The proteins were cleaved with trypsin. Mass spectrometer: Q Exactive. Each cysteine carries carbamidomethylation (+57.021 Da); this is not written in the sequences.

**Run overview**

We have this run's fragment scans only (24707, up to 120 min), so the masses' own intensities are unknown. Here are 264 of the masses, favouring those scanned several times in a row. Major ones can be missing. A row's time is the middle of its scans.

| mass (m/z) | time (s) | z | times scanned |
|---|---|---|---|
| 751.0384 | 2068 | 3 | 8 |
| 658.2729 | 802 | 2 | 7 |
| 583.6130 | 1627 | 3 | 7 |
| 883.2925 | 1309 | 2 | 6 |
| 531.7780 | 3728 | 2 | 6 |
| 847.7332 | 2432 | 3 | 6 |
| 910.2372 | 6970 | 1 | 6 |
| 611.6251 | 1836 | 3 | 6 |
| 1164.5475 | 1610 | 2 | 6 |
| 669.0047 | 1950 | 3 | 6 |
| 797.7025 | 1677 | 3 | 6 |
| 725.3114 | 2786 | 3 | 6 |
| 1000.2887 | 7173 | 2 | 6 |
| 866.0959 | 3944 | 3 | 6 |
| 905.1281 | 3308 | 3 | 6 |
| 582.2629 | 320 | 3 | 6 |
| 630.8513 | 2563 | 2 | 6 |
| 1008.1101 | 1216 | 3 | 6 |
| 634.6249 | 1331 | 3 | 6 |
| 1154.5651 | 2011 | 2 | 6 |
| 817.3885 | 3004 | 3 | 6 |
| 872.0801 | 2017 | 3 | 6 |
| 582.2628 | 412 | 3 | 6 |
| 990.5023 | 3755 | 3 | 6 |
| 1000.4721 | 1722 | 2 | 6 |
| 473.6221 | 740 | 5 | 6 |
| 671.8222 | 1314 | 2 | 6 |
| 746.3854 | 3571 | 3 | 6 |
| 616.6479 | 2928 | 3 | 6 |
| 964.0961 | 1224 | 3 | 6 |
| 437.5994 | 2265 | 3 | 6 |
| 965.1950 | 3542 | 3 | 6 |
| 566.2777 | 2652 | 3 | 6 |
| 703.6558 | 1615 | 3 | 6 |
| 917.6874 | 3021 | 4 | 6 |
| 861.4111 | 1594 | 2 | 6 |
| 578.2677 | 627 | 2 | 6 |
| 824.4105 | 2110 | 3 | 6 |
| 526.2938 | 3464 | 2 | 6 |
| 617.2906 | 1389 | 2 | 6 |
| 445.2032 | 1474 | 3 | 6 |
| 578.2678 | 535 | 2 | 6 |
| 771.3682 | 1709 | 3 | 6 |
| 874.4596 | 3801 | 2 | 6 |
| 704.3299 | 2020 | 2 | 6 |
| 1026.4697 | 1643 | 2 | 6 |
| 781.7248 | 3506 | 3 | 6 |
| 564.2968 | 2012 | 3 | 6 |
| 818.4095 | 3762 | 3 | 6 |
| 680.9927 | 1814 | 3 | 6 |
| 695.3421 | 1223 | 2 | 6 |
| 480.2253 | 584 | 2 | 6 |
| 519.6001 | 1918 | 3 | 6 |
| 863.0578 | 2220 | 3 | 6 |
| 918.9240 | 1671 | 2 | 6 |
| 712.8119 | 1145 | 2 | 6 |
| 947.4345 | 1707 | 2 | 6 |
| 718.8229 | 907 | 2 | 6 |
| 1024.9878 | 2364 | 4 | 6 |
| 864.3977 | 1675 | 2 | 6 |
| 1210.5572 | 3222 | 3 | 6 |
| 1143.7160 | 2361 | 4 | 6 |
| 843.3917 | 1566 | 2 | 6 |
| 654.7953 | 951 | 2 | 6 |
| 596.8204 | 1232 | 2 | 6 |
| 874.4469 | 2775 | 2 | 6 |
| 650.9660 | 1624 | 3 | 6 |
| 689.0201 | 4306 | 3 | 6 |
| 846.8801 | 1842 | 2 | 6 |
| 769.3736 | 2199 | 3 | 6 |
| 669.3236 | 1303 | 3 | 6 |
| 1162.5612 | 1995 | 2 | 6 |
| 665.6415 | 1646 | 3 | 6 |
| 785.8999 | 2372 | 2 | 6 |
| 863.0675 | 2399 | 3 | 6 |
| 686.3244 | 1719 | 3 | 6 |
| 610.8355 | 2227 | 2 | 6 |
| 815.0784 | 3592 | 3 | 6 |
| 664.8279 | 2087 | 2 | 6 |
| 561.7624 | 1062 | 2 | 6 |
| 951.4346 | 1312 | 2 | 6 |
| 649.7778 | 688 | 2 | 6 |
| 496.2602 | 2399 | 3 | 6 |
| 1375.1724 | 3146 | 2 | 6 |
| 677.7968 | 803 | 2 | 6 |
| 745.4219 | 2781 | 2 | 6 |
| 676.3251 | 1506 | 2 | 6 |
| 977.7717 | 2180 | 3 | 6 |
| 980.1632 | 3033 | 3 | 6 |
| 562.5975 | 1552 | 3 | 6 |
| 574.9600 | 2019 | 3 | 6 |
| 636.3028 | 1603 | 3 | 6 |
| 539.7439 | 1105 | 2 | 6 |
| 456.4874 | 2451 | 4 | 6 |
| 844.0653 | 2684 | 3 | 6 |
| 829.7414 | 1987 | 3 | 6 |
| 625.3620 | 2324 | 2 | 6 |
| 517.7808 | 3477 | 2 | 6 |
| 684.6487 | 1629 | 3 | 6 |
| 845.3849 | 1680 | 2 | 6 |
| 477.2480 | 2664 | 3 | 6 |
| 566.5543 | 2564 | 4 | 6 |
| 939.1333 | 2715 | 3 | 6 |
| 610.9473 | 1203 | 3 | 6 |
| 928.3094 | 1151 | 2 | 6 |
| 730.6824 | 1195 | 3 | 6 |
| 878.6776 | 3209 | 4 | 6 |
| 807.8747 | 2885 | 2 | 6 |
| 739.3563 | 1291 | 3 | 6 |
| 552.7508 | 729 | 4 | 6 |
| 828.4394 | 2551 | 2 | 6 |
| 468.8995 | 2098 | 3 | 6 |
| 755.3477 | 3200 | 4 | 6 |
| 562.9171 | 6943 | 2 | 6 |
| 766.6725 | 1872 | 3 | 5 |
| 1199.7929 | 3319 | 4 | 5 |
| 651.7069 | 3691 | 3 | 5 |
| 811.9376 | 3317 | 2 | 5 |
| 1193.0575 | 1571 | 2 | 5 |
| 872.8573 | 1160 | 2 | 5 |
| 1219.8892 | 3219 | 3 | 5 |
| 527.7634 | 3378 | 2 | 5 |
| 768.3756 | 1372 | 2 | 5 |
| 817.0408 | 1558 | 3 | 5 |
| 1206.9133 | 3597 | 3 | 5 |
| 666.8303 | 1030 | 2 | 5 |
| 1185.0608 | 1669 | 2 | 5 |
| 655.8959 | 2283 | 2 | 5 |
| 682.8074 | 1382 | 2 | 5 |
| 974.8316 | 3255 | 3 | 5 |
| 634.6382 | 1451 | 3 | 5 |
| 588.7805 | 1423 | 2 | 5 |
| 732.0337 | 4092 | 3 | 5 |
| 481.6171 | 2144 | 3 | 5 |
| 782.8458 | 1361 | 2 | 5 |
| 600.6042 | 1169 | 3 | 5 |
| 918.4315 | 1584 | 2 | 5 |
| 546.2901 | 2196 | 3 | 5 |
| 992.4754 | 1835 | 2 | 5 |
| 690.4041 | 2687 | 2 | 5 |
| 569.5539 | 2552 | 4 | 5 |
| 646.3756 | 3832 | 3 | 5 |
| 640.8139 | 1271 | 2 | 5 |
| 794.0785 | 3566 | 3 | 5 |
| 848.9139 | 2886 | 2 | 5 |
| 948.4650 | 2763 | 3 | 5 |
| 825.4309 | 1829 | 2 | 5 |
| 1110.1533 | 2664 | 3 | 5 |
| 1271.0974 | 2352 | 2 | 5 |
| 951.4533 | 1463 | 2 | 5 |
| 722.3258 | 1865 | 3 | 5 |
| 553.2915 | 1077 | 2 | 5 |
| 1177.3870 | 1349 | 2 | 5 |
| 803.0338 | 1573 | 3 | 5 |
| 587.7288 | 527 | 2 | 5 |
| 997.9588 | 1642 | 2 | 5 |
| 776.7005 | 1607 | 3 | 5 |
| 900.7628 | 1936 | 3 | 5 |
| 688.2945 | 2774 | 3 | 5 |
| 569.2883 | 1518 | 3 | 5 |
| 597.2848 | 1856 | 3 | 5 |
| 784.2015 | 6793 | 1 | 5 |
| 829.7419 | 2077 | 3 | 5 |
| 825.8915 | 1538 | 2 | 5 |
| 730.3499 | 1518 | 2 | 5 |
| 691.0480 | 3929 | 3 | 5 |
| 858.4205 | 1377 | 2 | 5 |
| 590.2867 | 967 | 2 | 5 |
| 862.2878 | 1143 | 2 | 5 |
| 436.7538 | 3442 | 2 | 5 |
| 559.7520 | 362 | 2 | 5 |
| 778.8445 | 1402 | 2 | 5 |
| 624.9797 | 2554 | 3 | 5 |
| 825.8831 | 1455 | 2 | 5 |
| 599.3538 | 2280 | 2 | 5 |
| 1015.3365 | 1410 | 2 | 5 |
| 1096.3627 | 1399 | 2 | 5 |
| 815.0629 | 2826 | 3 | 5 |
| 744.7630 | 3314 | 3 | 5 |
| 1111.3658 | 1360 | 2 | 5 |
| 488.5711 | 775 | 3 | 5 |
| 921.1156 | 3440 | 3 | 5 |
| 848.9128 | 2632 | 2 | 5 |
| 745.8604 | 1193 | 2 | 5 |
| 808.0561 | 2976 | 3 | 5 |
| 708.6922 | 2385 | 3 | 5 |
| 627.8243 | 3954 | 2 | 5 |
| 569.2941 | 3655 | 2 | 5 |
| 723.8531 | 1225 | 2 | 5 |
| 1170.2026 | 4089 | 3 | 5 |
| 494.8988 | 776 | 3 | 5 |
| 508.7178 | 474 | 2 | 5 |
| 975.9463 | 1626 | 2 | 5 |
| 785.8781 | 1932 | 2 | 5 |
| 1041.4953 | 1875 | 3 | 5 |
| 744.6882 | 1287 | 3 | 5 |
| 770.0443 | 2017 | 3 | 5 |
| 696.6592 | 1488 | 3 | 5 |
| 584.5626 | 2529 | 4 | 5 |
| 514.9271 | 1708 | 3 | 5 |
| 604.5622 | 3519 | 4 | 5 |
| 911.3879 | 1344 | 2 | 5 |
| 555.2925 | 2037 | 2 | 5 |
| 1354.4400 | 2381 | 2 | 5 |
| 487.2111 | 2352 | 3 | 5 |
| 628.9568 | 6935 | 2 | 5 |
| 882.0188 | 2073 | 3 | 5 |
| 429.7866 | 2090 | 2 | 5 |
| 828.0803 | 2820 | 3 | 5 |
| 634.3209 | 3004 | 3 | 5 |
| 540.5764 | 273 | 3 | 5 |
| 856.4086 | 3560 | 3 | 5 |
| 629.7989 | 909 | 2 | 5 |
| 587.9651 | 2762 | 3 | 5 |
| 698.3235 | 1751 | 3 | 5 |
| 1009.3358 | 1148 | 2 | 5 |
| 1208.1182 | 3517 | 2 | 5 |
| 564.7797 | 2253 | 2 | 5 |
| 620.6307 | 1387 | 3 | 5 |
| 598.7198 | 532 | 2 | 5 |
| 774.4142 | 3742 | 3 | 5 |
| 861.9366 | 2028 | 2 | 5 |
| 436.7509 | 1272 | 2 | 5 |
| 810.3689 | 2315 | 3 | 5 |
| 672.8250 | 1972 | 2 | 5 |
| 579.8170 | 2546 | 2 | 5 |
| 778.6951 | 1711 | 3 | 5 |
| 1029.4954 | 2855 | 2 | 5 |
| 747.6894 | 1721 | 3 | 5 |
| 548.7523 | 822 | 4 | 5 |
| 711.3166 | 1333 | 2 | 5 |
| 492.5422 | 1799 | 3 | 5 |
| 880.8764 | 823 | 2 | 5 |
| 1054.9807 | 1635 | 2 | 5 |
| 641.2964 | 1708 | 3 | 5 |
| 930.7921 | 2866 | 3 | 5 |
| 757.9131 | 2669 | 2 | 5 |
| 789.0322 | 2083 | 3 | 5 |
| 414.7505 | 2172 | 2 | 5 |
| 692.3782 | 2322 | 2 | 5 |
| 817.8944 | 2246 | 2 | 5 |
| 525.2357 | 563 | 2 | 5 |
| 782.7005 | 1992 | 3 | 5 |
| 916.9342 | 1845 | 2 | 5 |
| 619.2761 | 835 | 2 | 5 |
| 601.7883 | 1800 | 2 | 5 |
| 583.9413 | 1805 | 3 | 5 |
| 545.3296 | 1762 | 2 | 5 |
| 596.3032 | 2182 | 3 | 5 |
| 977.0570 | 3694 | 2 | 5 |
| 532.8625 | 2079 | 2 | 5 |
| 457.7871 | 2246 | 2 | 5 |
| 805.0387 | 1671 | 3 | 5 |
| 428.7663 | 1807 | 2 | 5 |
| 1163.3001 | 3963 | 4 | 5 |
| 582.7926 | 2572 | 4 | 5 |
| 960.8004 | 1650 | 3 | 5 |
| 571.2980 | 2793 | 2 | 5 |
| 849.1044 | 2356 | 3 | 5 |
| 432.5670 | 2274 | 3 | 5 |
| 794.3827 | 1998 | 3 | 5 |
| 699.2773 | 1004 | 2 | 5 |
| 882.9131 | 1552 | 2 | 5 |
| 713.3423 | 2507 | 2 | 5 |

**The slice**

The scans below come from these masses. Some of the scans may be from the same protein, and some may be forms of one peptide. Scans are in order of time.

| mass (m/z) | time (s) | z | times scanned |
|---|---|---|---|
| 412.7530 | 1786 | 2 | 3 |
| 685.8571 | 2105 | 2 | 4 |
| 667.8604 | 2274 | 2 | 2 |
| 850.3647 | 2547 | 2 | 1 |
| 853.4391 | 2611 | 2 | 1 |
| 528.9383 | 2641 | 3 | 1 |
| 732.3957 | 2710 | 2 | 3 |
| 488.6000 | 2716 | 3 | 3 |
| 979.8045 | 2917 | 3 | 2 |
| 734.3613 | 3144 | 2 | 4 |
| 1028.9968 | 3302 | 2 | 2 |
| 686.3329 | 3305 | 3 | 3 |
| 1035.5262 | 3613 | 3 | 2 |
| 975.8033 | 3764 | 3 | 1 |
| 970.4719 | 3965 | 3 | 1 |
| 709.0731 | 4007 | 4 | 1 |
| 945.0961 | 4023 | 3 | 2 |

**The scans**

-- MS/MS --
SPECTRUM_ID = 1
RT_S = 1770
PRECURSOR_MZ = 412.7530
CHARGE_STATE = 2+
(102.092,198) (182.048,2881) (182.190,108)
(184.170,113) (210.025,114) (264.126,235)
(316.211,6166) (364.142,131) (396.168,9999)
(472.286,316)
Best hit: KPHITTK, probability 60%
Assignments: no assignments

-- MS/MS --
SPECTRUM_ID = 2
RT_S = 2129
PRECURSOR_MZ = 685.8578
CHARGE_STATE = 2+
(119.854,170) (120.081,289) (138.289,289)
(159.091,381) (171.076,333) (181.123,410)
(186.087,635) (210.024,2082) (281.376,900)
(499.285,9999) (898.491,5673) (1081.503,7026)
Best hit: GQTWTINAPPGTK, probability 90%
Assignments:
y5 499.285
y9 898.491
b2 186.087
imm W 159.091

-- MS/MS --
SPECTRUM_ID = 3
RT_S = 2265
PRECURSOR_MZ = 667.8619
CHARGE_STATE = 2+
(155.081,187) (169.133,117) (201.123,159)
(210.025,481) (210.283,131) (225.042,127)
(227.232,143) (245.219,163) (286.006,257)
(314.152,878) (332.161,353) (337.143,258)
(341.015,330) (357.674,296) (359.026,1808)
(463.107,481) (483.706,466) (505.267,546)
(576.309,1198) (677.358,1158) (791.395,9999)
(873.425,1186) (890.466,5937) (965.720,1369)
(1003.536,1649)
Best hit: ISMLVNTAGSVSR, probability 99%
Assignments:
y5 505.267
y6 576.309
y7 677.358
y8 791.395
y9 890.466
y10 1003.536
b2 201.123
b3 332.161
y9-NH3 873.425
b3-H2O 314.152

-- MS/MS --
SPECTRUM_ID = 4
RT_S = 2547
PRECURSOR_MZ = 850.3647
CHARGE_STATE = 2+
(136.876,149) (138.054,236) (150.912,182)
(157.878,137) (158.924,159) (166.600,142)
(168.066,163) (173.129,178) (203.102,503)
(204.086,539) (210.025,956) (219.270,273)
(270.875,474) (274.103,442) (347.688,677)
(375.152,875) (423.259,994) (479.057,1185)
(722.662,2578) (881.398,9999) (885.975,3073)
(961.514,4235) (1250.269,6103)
Best hit: TTGDITDDWNSMTSR, probability 60%
Assignments:
y7 881.398
b2 203.102
b4 375.152
TGD internal 274.103

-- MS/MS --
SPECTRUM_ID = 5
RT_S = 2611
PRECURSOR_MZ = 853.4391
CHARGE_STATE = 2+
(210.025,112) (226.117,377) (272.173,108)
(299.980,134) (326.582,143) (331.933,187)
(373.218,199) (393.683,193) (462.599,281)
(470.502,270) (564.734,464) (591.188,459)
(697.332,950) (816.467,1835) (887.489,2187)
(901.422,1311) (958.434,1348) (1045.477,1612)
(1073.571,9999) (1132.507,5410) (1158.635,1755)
Best hit: YGGNQLWASGTVVTPR, probability 90%
Assignments:
y2 272.173
y3 373.218
y8 816.467
y9 887.489
y10 1073.571

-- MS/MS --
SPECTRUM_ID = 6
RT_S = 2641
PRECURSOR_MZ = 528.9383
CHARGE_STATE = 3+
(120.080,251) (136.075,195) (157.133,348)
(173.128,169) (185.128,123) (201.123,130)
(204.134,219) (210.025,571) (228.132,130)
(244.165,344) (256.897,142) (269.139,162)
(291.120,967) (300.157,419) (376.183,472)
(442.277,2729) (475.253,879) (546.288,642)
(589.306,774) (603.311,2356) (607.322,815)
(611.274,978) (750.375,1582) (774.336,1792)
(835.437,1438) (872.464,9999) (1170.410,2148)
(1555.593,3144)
Best hit: PHSVSVLDFGAVGDGK, probability 90%
Assignments:
y2 204.134
y4 376.183
y5 475.253
y6 546.288
y7 603.311
y8 750.375
b6 607.322
b8 835.437
b6-H2O 589.306
imm F 120.080

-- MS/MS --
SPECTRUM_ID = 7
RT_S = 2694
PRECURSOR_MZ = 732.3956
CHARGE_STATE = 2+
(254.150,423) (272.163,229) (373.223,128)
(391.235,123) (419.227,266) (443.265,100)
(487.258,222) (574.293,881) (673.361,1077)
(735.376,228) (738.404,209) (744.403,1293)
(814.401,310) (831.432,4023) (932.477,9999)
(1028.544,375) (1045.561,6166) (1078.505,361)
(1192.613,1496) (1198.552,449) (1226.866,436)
Best hit: ASLFLTSAVSNTPR, probability 99%
Assignments:
y3 373.223
y4 487.258
y5 574.293
y6 673.361
y7 744.403
y8 831.432
y9 932.477
y10 1045.561
b3 272.163
b4 419.227
b12 1192.613
y8-NH3 814.401
y10-NH3 1028.544
b3-H2O 254.150
a4 391.235

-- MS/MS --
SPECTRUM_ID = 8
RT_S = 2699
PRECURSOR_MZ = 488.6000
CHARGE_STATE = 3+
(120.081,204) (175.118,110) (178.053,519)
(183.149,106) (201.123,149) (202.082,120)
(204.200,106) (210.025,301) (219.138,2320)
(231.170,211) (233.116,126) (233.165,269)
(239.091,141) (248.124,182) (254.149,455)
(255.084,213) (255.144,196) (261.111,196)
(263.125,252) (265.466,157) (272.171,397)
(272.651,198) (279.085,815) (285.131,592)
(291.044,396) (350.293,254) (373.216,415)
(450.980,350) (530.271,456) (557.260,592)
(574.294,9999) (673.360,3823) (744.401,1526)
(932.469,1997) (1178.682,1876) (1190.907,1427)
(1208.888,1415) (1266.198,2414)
The same neutral mass as scan 7, at another charge and at about the same time. Recurring here: scan 7's y3, y5, y6, y7 and y9.
Best hit: ASLFLTSAVSNTPR, probability 99%
Assignments:
y1 175.118
y2 272.171
y3 373.216
y5 574.294
y6 673.360
y7 744.401
y9 932.469
y2-NH3 255.144
y5-NH3 557.260
b3-H2O 254.149
SL internal 201.123
SN internal 202.082
imm F 120.081

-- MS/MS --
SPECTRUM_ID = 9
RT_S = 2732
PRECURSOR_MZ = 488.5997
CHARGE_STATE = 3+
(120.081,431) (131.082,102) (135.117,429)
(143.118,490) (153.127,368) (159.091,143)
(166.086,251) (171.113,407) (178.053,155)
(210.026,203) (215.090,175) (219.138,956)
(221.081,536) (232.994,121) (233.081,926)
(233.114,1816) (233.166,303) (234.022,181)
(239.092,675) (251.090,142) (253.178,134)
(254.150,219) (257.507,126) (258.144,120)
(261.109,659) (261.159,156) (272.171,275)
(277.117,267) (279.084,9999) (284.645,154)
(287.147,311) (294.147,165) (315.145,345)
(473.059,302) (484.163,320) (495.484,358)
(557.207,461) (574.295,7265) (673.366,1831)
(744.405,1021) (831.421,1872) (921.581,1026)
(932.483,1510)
The same neutral mass as scan 7, in a different charge state. The peaks in common include that scan's y5, y6, y7, y8 and y9.
Best hit: ASLFLTSAVSNTPR, probability 90%
Assignments:
y2 272.171
y5 574.295
y6 673.366
y7 744.405
y8 831.421
y9 932.483
b3-H2O 254.150
a2 131.082
SAV internal 258.144
imm F 120.081

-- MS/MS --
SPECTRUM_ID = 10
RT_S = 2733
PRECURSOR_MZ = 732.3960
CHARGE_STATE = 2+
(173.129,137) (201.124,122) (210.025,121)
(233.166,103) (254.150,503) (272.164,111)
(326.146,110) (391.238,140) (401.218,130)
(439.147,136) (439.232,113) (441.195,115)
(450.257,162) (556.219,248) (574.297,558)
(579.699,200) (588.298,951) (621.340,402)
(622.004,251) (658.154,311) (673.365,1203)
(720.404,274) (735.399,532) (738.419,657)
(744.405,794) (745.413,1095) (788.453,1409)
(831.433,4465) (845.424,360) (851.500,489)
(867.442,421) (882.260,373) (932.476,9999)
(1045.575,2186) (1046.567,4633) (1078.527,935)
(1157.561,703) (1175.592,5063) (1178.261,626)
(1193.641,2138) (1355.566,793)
The same neutral mass as scan 9, at another charge and at about the same time. Recurring here: scan 9's y5, y6, y7, y8 and y9.
Best hit: ASLFLTSAVSNTPR, probability 99%
Assignments:
y5 574.297
y6 673.365
y7 744.405
y8 831.433
y9 932.476
y10 1045.575
b3 272.164
b7 720.404
y11-NH3²⁺ 588.298
b3-H2O 254.150
b4-H2O 401.218
b12-NH3 1175.592
SL-CO internal 173.129
SL internal 201.124

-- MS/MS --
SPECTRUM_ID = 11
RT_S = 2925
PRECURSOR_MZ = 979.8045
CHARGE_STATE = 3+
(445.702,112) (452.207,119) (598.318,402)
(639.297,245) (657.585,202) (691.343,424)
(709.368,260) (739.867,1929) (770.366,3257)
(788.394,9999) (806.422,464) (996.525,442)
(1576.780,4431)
Best hit: TCTDIEGITSGVQPPPCQLLPDQGPEK, probability 60%
Assignments:
y7 770.366
y9 996.525
y12²⁺ 691.343
y13²⁺ 739.867
y14²⁺ 788.394
PPCQLL internal 709.368

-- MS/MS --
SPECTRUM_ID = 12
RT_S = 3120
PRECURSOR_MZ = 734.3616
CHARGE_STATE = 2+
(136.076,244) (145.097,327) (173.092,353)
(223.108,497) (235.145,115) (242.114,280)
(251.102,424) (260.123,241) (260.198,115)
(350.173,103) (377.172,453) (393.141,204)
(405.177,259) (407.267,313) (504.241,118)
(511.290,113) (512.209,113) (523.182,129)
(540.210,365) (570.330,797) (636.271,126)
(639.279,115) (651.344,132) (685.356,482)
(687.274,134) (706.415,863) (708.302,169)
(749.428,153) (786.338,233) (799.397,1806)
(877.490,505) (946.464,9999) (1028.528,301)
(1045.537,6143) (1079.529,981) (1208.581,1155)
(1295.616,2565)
Best hit: TASYVFNDYFIK, probability 99%
Assignments:
y2 260.198
y3 407.267
y4 570.330
y5 685.356
y6 799.397
y7 946.464
y8 1045.537
y9 1208.581
y10 1295.616
b2 173.092
b3 260.123
y8-NH3 1028.528
b3-H2O 242.114
b4-H2O 405.177
b5-H2O 504.241
a2 145.097
SY-CO internal 223.108
SY internal 251.102
SYV internal 350.173
NDY internal 393.141
FNDY internal 540.210
imm Y 136.076

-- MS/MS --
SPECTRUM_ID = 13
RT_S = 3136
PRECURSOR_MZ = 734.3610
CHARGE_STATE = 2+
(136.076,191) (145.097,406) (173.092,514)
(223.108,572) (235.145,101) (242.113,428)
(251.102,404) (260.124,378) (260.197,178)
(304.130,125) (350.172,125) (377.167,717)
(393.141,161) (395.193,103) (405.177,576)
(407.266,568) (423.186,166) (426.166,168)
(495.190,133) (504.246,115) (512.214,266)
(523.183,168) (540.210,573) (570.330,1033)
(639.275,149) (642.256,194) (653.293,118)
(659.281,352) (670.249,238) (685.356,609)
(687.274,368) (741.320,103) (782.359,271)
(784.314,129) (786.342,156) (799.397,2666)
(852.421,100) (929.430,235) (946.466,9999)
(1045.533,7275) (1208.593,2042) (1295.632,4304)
The same precursor as scan 12 and at about the same time. Recurring here: scan 12's y3, y4, y5, y6, y7, y8, y9 and y10.
Best hit: TASYVFNDYFIK, probability 99%
Assignments:
y2 260.197
y3 407.266
y4 570.330
y5 685.356
y6 799.397
y7 946.466
y8 1045.533
y9 1208.593
y10 1295.632
b2 173.092
b3 260.124
b4 423.186
y7-NH3 929.430
b3-H2O 242.113
b4-H2O 405.177
b5-H2O 504.246
a2 145.097
a4 395.193
SY-CO internal 223.108
SY internal 251.102
SYV internal 350.172
NDY internal 393.141
DYF internal 426.166
FNDY internal 540.210
imm Y 136.076

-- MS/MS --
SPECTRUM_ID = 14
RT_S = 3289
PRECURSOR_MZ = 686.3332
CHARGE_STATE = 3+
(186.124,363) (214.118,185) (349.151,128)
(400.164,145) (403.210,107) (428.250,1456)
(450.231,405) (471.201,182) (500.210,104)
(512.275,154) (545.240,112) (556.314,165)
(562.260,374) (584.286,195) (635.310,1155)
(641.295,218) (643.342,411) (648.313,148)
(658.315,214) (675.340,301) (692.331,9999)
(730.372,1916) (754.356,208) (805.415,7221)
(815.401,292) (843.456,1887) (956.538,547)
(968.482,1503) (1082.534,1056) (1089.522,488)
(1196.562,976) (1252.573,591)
Best hit: NVANYLWNNYLGGQSTSR, probability 99%
Assignments:
y4 450.231
y6 635.310
y7 692.331
y8 805.415
y8²⁺ 403.210
y9 968.482
y11 1196.562
y17³⁺ 648.313
b2 214.118
b5 562.260
b6 675.340
b9 1089.522
b10 1252.573
b5-NH3 545.240
b6-NH3 658.315
a2 186.124
ANY internal 349.151

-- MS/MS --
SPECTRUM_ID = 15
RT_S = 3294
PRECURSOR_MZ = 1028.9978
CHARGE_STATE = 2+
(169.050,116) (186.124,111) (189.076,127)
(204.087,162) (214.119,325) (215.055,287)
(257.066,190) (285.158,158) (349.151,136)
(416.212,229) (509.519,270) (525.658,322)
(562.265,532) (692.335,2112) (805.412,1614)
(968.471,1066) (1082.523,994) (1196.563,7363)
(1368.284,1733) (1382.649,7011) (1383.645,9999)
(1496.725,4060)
The same neutral mass as scan 14, at another charge and at about the same time. Recurring here: that scan's b2, b5, y7, y8, y9 and y11.
Best hit: NVANYLWNNYLGGQSTSR, probability 99%
Assignments:
y7 692.335
y8 805.412
y9 968.471
y10 1082.523
y11 1196.563
y12 1382.649
b2 214.119
b3 285.158
b5 562.265
a2 186.124
ANY internal 349.151
y12 isotope 1383.645

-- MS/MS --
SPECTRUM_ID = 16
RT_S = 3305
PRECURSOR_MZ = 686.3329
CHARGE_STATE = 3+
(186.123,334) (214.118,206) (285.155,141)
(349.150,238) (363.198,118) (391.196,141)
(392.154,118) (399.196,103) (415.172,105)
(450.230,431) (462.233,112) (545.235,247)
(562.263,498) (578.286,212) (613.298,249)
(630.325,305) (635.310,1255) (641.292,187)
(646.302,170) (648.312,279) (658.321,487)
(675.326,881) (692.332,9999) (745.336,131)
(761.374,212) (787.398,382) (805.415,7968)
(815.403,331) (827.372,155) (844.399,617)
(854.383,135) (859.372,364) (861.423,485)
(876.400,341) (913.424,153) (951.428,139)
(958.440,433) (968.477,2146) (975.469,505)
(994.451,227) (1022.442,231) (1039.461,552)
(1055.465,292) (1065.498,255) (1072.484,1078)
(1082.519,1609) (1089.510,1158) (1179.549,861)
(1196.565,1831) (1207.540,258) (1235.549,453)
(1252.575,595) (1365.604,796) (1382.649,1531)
Same precursor as scan 14 and at about the same time. Recurring here: scan 14's b9, b10, y4, y6, y7, y8, y9 and y11.
Best hit: NVANYLWNNYLGGQSTSR, probability 99%
Assignments:
y3 363.198
y4 450.230
y5 578.286
y6 635.310
y7 692.332
y8 805.415
y9 968.477
y10 1082.519
y11 1196.565
y12 1382.649
b2 214.118
b3 285.155
b4 399.196
b5 562.263
b7 861.423
b8 975.469
b9 1089.510
b10 1252.575
y8-H2O 787.398
y10-NH3 1065.498
y12-NH3 1365.604
b5-NH3 545.235
b6-NH3 658.321
b7-NH3 844.399
b8-NH3 958.440
b9-NH3 1072.484
b10-NH3 1235.549
a2 186.123
ANY internal 349.150
NYL internal 391.196
NNY internal 392.154
WNN internal 415.172
ANYL internal 462.233

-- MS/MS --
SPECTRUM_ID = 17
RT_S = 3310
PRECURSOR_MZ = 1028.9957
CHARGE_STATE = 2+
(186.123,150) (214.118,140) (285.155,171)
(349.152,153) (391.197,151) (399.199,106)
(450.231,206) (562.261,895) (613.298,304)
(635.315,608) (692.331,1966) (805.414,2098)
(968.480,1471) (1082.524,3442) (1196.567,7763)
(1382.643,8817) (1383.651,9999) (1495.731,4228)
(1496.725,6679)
Same neutral mass as scan 16, in a different charge state and at about the same time. The peaks in common include that scan's y4, y6, y7, y8, y9, y10, y11 and y12.
Best hit: NVANYLWNNYLGGQSTSR, probability 99%
Assignments:
y4 450.231
y6 635.315
y7 692.331
y8 805.414
y9 968.480
y10 1082.524
y11 1196.567
y12 1382.643
y13 1495.731
b2 214.118
b3 285.155
b4 399.199
b5 562.261
a2 186.123
ANY internal 349.152
NYL internal 391.197
y12 isotope 1383.651
y13 isotope 1496.725

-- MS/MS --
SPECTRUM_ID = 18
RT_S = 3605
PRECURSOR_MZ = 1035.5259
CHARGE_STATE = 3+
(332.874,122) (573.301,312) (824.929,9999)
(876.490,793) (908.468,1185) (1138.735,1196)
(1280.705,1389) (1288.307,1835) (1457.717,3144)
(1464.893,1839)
Best hit: VSTVHAMSILSQSDPPSSGLFSPVFGDTLK, probability 60%
Assignments:
y8 876.490
y12 1280.705
y16²⁺ 824.929
b9-H2O 908.468

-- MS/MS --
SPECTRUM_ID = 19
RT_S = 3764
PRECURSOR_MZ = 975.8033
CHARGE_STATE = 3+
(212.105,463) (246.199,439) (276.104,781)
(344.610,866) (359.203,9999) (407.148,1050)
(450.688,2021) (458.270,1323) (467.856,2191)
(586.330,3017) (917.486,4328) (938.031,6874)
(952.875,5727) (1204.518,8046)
Best hit: YIPSNTFSYYDQVLDTTAM(ox)LGAVPSR, probability 60%
Assignments:
y3 359.203
y4 458.270
y6 586.330
y9 917.486

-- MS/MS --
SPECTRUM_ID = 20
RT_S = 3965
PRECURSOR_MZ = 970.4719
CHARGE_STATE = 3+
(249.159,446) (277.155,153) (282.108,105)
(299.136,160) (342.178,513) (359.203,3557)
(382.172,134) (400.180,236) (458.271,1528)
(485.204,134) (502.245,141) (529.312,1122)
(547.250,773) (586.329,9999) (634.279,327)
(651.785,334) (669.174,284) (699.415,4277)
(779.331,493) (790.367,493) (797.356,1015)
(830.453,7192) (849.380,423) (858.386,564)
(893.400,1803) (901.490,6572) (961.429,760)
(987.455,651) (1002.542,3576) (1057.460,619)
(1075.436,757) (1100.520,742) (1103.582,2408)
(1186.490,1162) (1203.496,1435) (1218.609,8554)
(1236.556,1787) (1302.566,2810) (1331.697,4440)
Best hit: YIPSNTFSYYDQVLDTTAMLGAVPSR, probability 99%
Assignments:
y3 359.203
y4 458.271
y5 529.312
y6 586.329
y7 699.415
y8 830.453
y9 901.490
y10 1002.542
y11 1103.582
y12 1218.609
y13 1331.697
b2 277.155
b10 1236.556
y3-NH3 342.178
b8-NH3 893.400
a2 249.159
PSN internal 299.136
PSNT internal 400.180
PSNTF internal 547.250
PSNTFS internal 634.279

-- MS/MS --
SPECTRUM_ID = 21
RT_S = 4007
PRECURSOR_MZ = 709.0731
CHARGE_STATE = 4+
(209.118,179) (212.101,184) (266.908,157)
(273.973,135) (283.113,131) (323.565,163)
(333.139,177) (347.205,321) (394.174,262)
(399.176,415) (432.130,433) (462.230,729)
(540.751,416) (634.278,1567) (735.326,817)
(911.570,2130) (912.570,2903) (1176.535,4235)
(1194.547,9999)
Best hit: GFYTYDAFIAAANSFPGFGTTGDDTAR, probability 60%
Assignments:
y3 347.205
y4 462.230
y6 634.278
y7 735.326
y12 1194.547
y12-H2O 1176.535

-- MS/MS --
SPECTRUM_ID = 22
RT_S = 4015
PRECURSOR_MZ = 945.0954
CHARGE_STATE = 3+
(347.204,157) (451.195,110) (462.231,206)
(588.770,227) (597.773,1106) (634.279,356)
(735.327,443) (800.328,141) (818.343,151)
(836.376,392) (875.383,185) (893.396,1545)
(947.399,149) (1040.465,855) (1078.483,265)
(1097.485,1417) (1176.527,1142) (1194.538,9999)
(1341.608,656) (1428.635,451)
Best hit: GFYTYDAFIAAANSFPGFGTTGDDTAR, probability 99%
Assignments:
y3 347.204
y4 462.231
y6 634.279
y7 735.327
y8 836.376
y9 893.396
y10 1040.465
y11 1097.485
y12 1194.538
y12²⁺ 597.773
y13 1341.608
y14 1428.635
b7 818.343
b9 1078.483
y9-H2O 875.383
y12-H2O 1176.527
y12-H2O²⁺ 588.770
b4-H2O 451.195
b7-H2O 800.328
b8-H2O 947.399

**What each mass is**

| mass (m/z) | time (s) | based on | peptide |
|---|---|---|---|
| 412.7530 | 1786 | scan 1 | KPHITTK (uncertain) |
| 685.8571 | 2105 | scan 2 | GQTWTINAPPGTK |
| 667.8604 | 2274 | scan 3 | ISMLVNTAGSVSR |
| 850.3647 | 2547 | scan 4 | TTGDITDDWNSMTSR (uncertain) |
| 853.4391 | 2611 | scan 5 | YGGNQLWASGTVVTPR |
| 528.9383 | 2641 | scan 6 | PHSVSVLDFGAVGDGK |
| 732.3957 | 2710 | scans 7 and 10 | ASLFLTSAVSNTPR |
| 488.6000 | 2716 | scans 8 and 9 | ASLFLTSAVSNTPR |
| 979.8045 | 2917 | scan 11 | TCTDIEGITSGVQPPPCQLLPDQGPEK (uncertain) |
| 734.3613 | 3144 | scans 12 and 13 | TASYVFNDYFIK |
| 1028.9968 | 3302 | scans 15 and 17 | NVANYLWNNYLGGQSTSR |
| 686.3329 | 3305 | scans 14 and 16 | NVANYLWNNYLGGQSTSR |
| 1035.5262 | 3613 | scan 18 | VSTVHAMSILSQSDPPSSGLFSPVFGDTLK (uncertain) |
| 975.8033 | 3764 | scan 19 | YIPSNTFSYYDQVLDTTAM(ox)LGAVPSR (uncertain) |
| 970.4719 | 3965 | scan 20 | YIPSNTFSYYDQVLDTTAMLGAVPSR |
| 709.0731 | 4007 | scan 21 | GFYTYDAFIAAANSFPGFGTTGDDTAR (uncertain) |
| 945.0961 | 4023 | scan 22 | GFYTYDAFIAAANSFPGFGTTGDDTAR |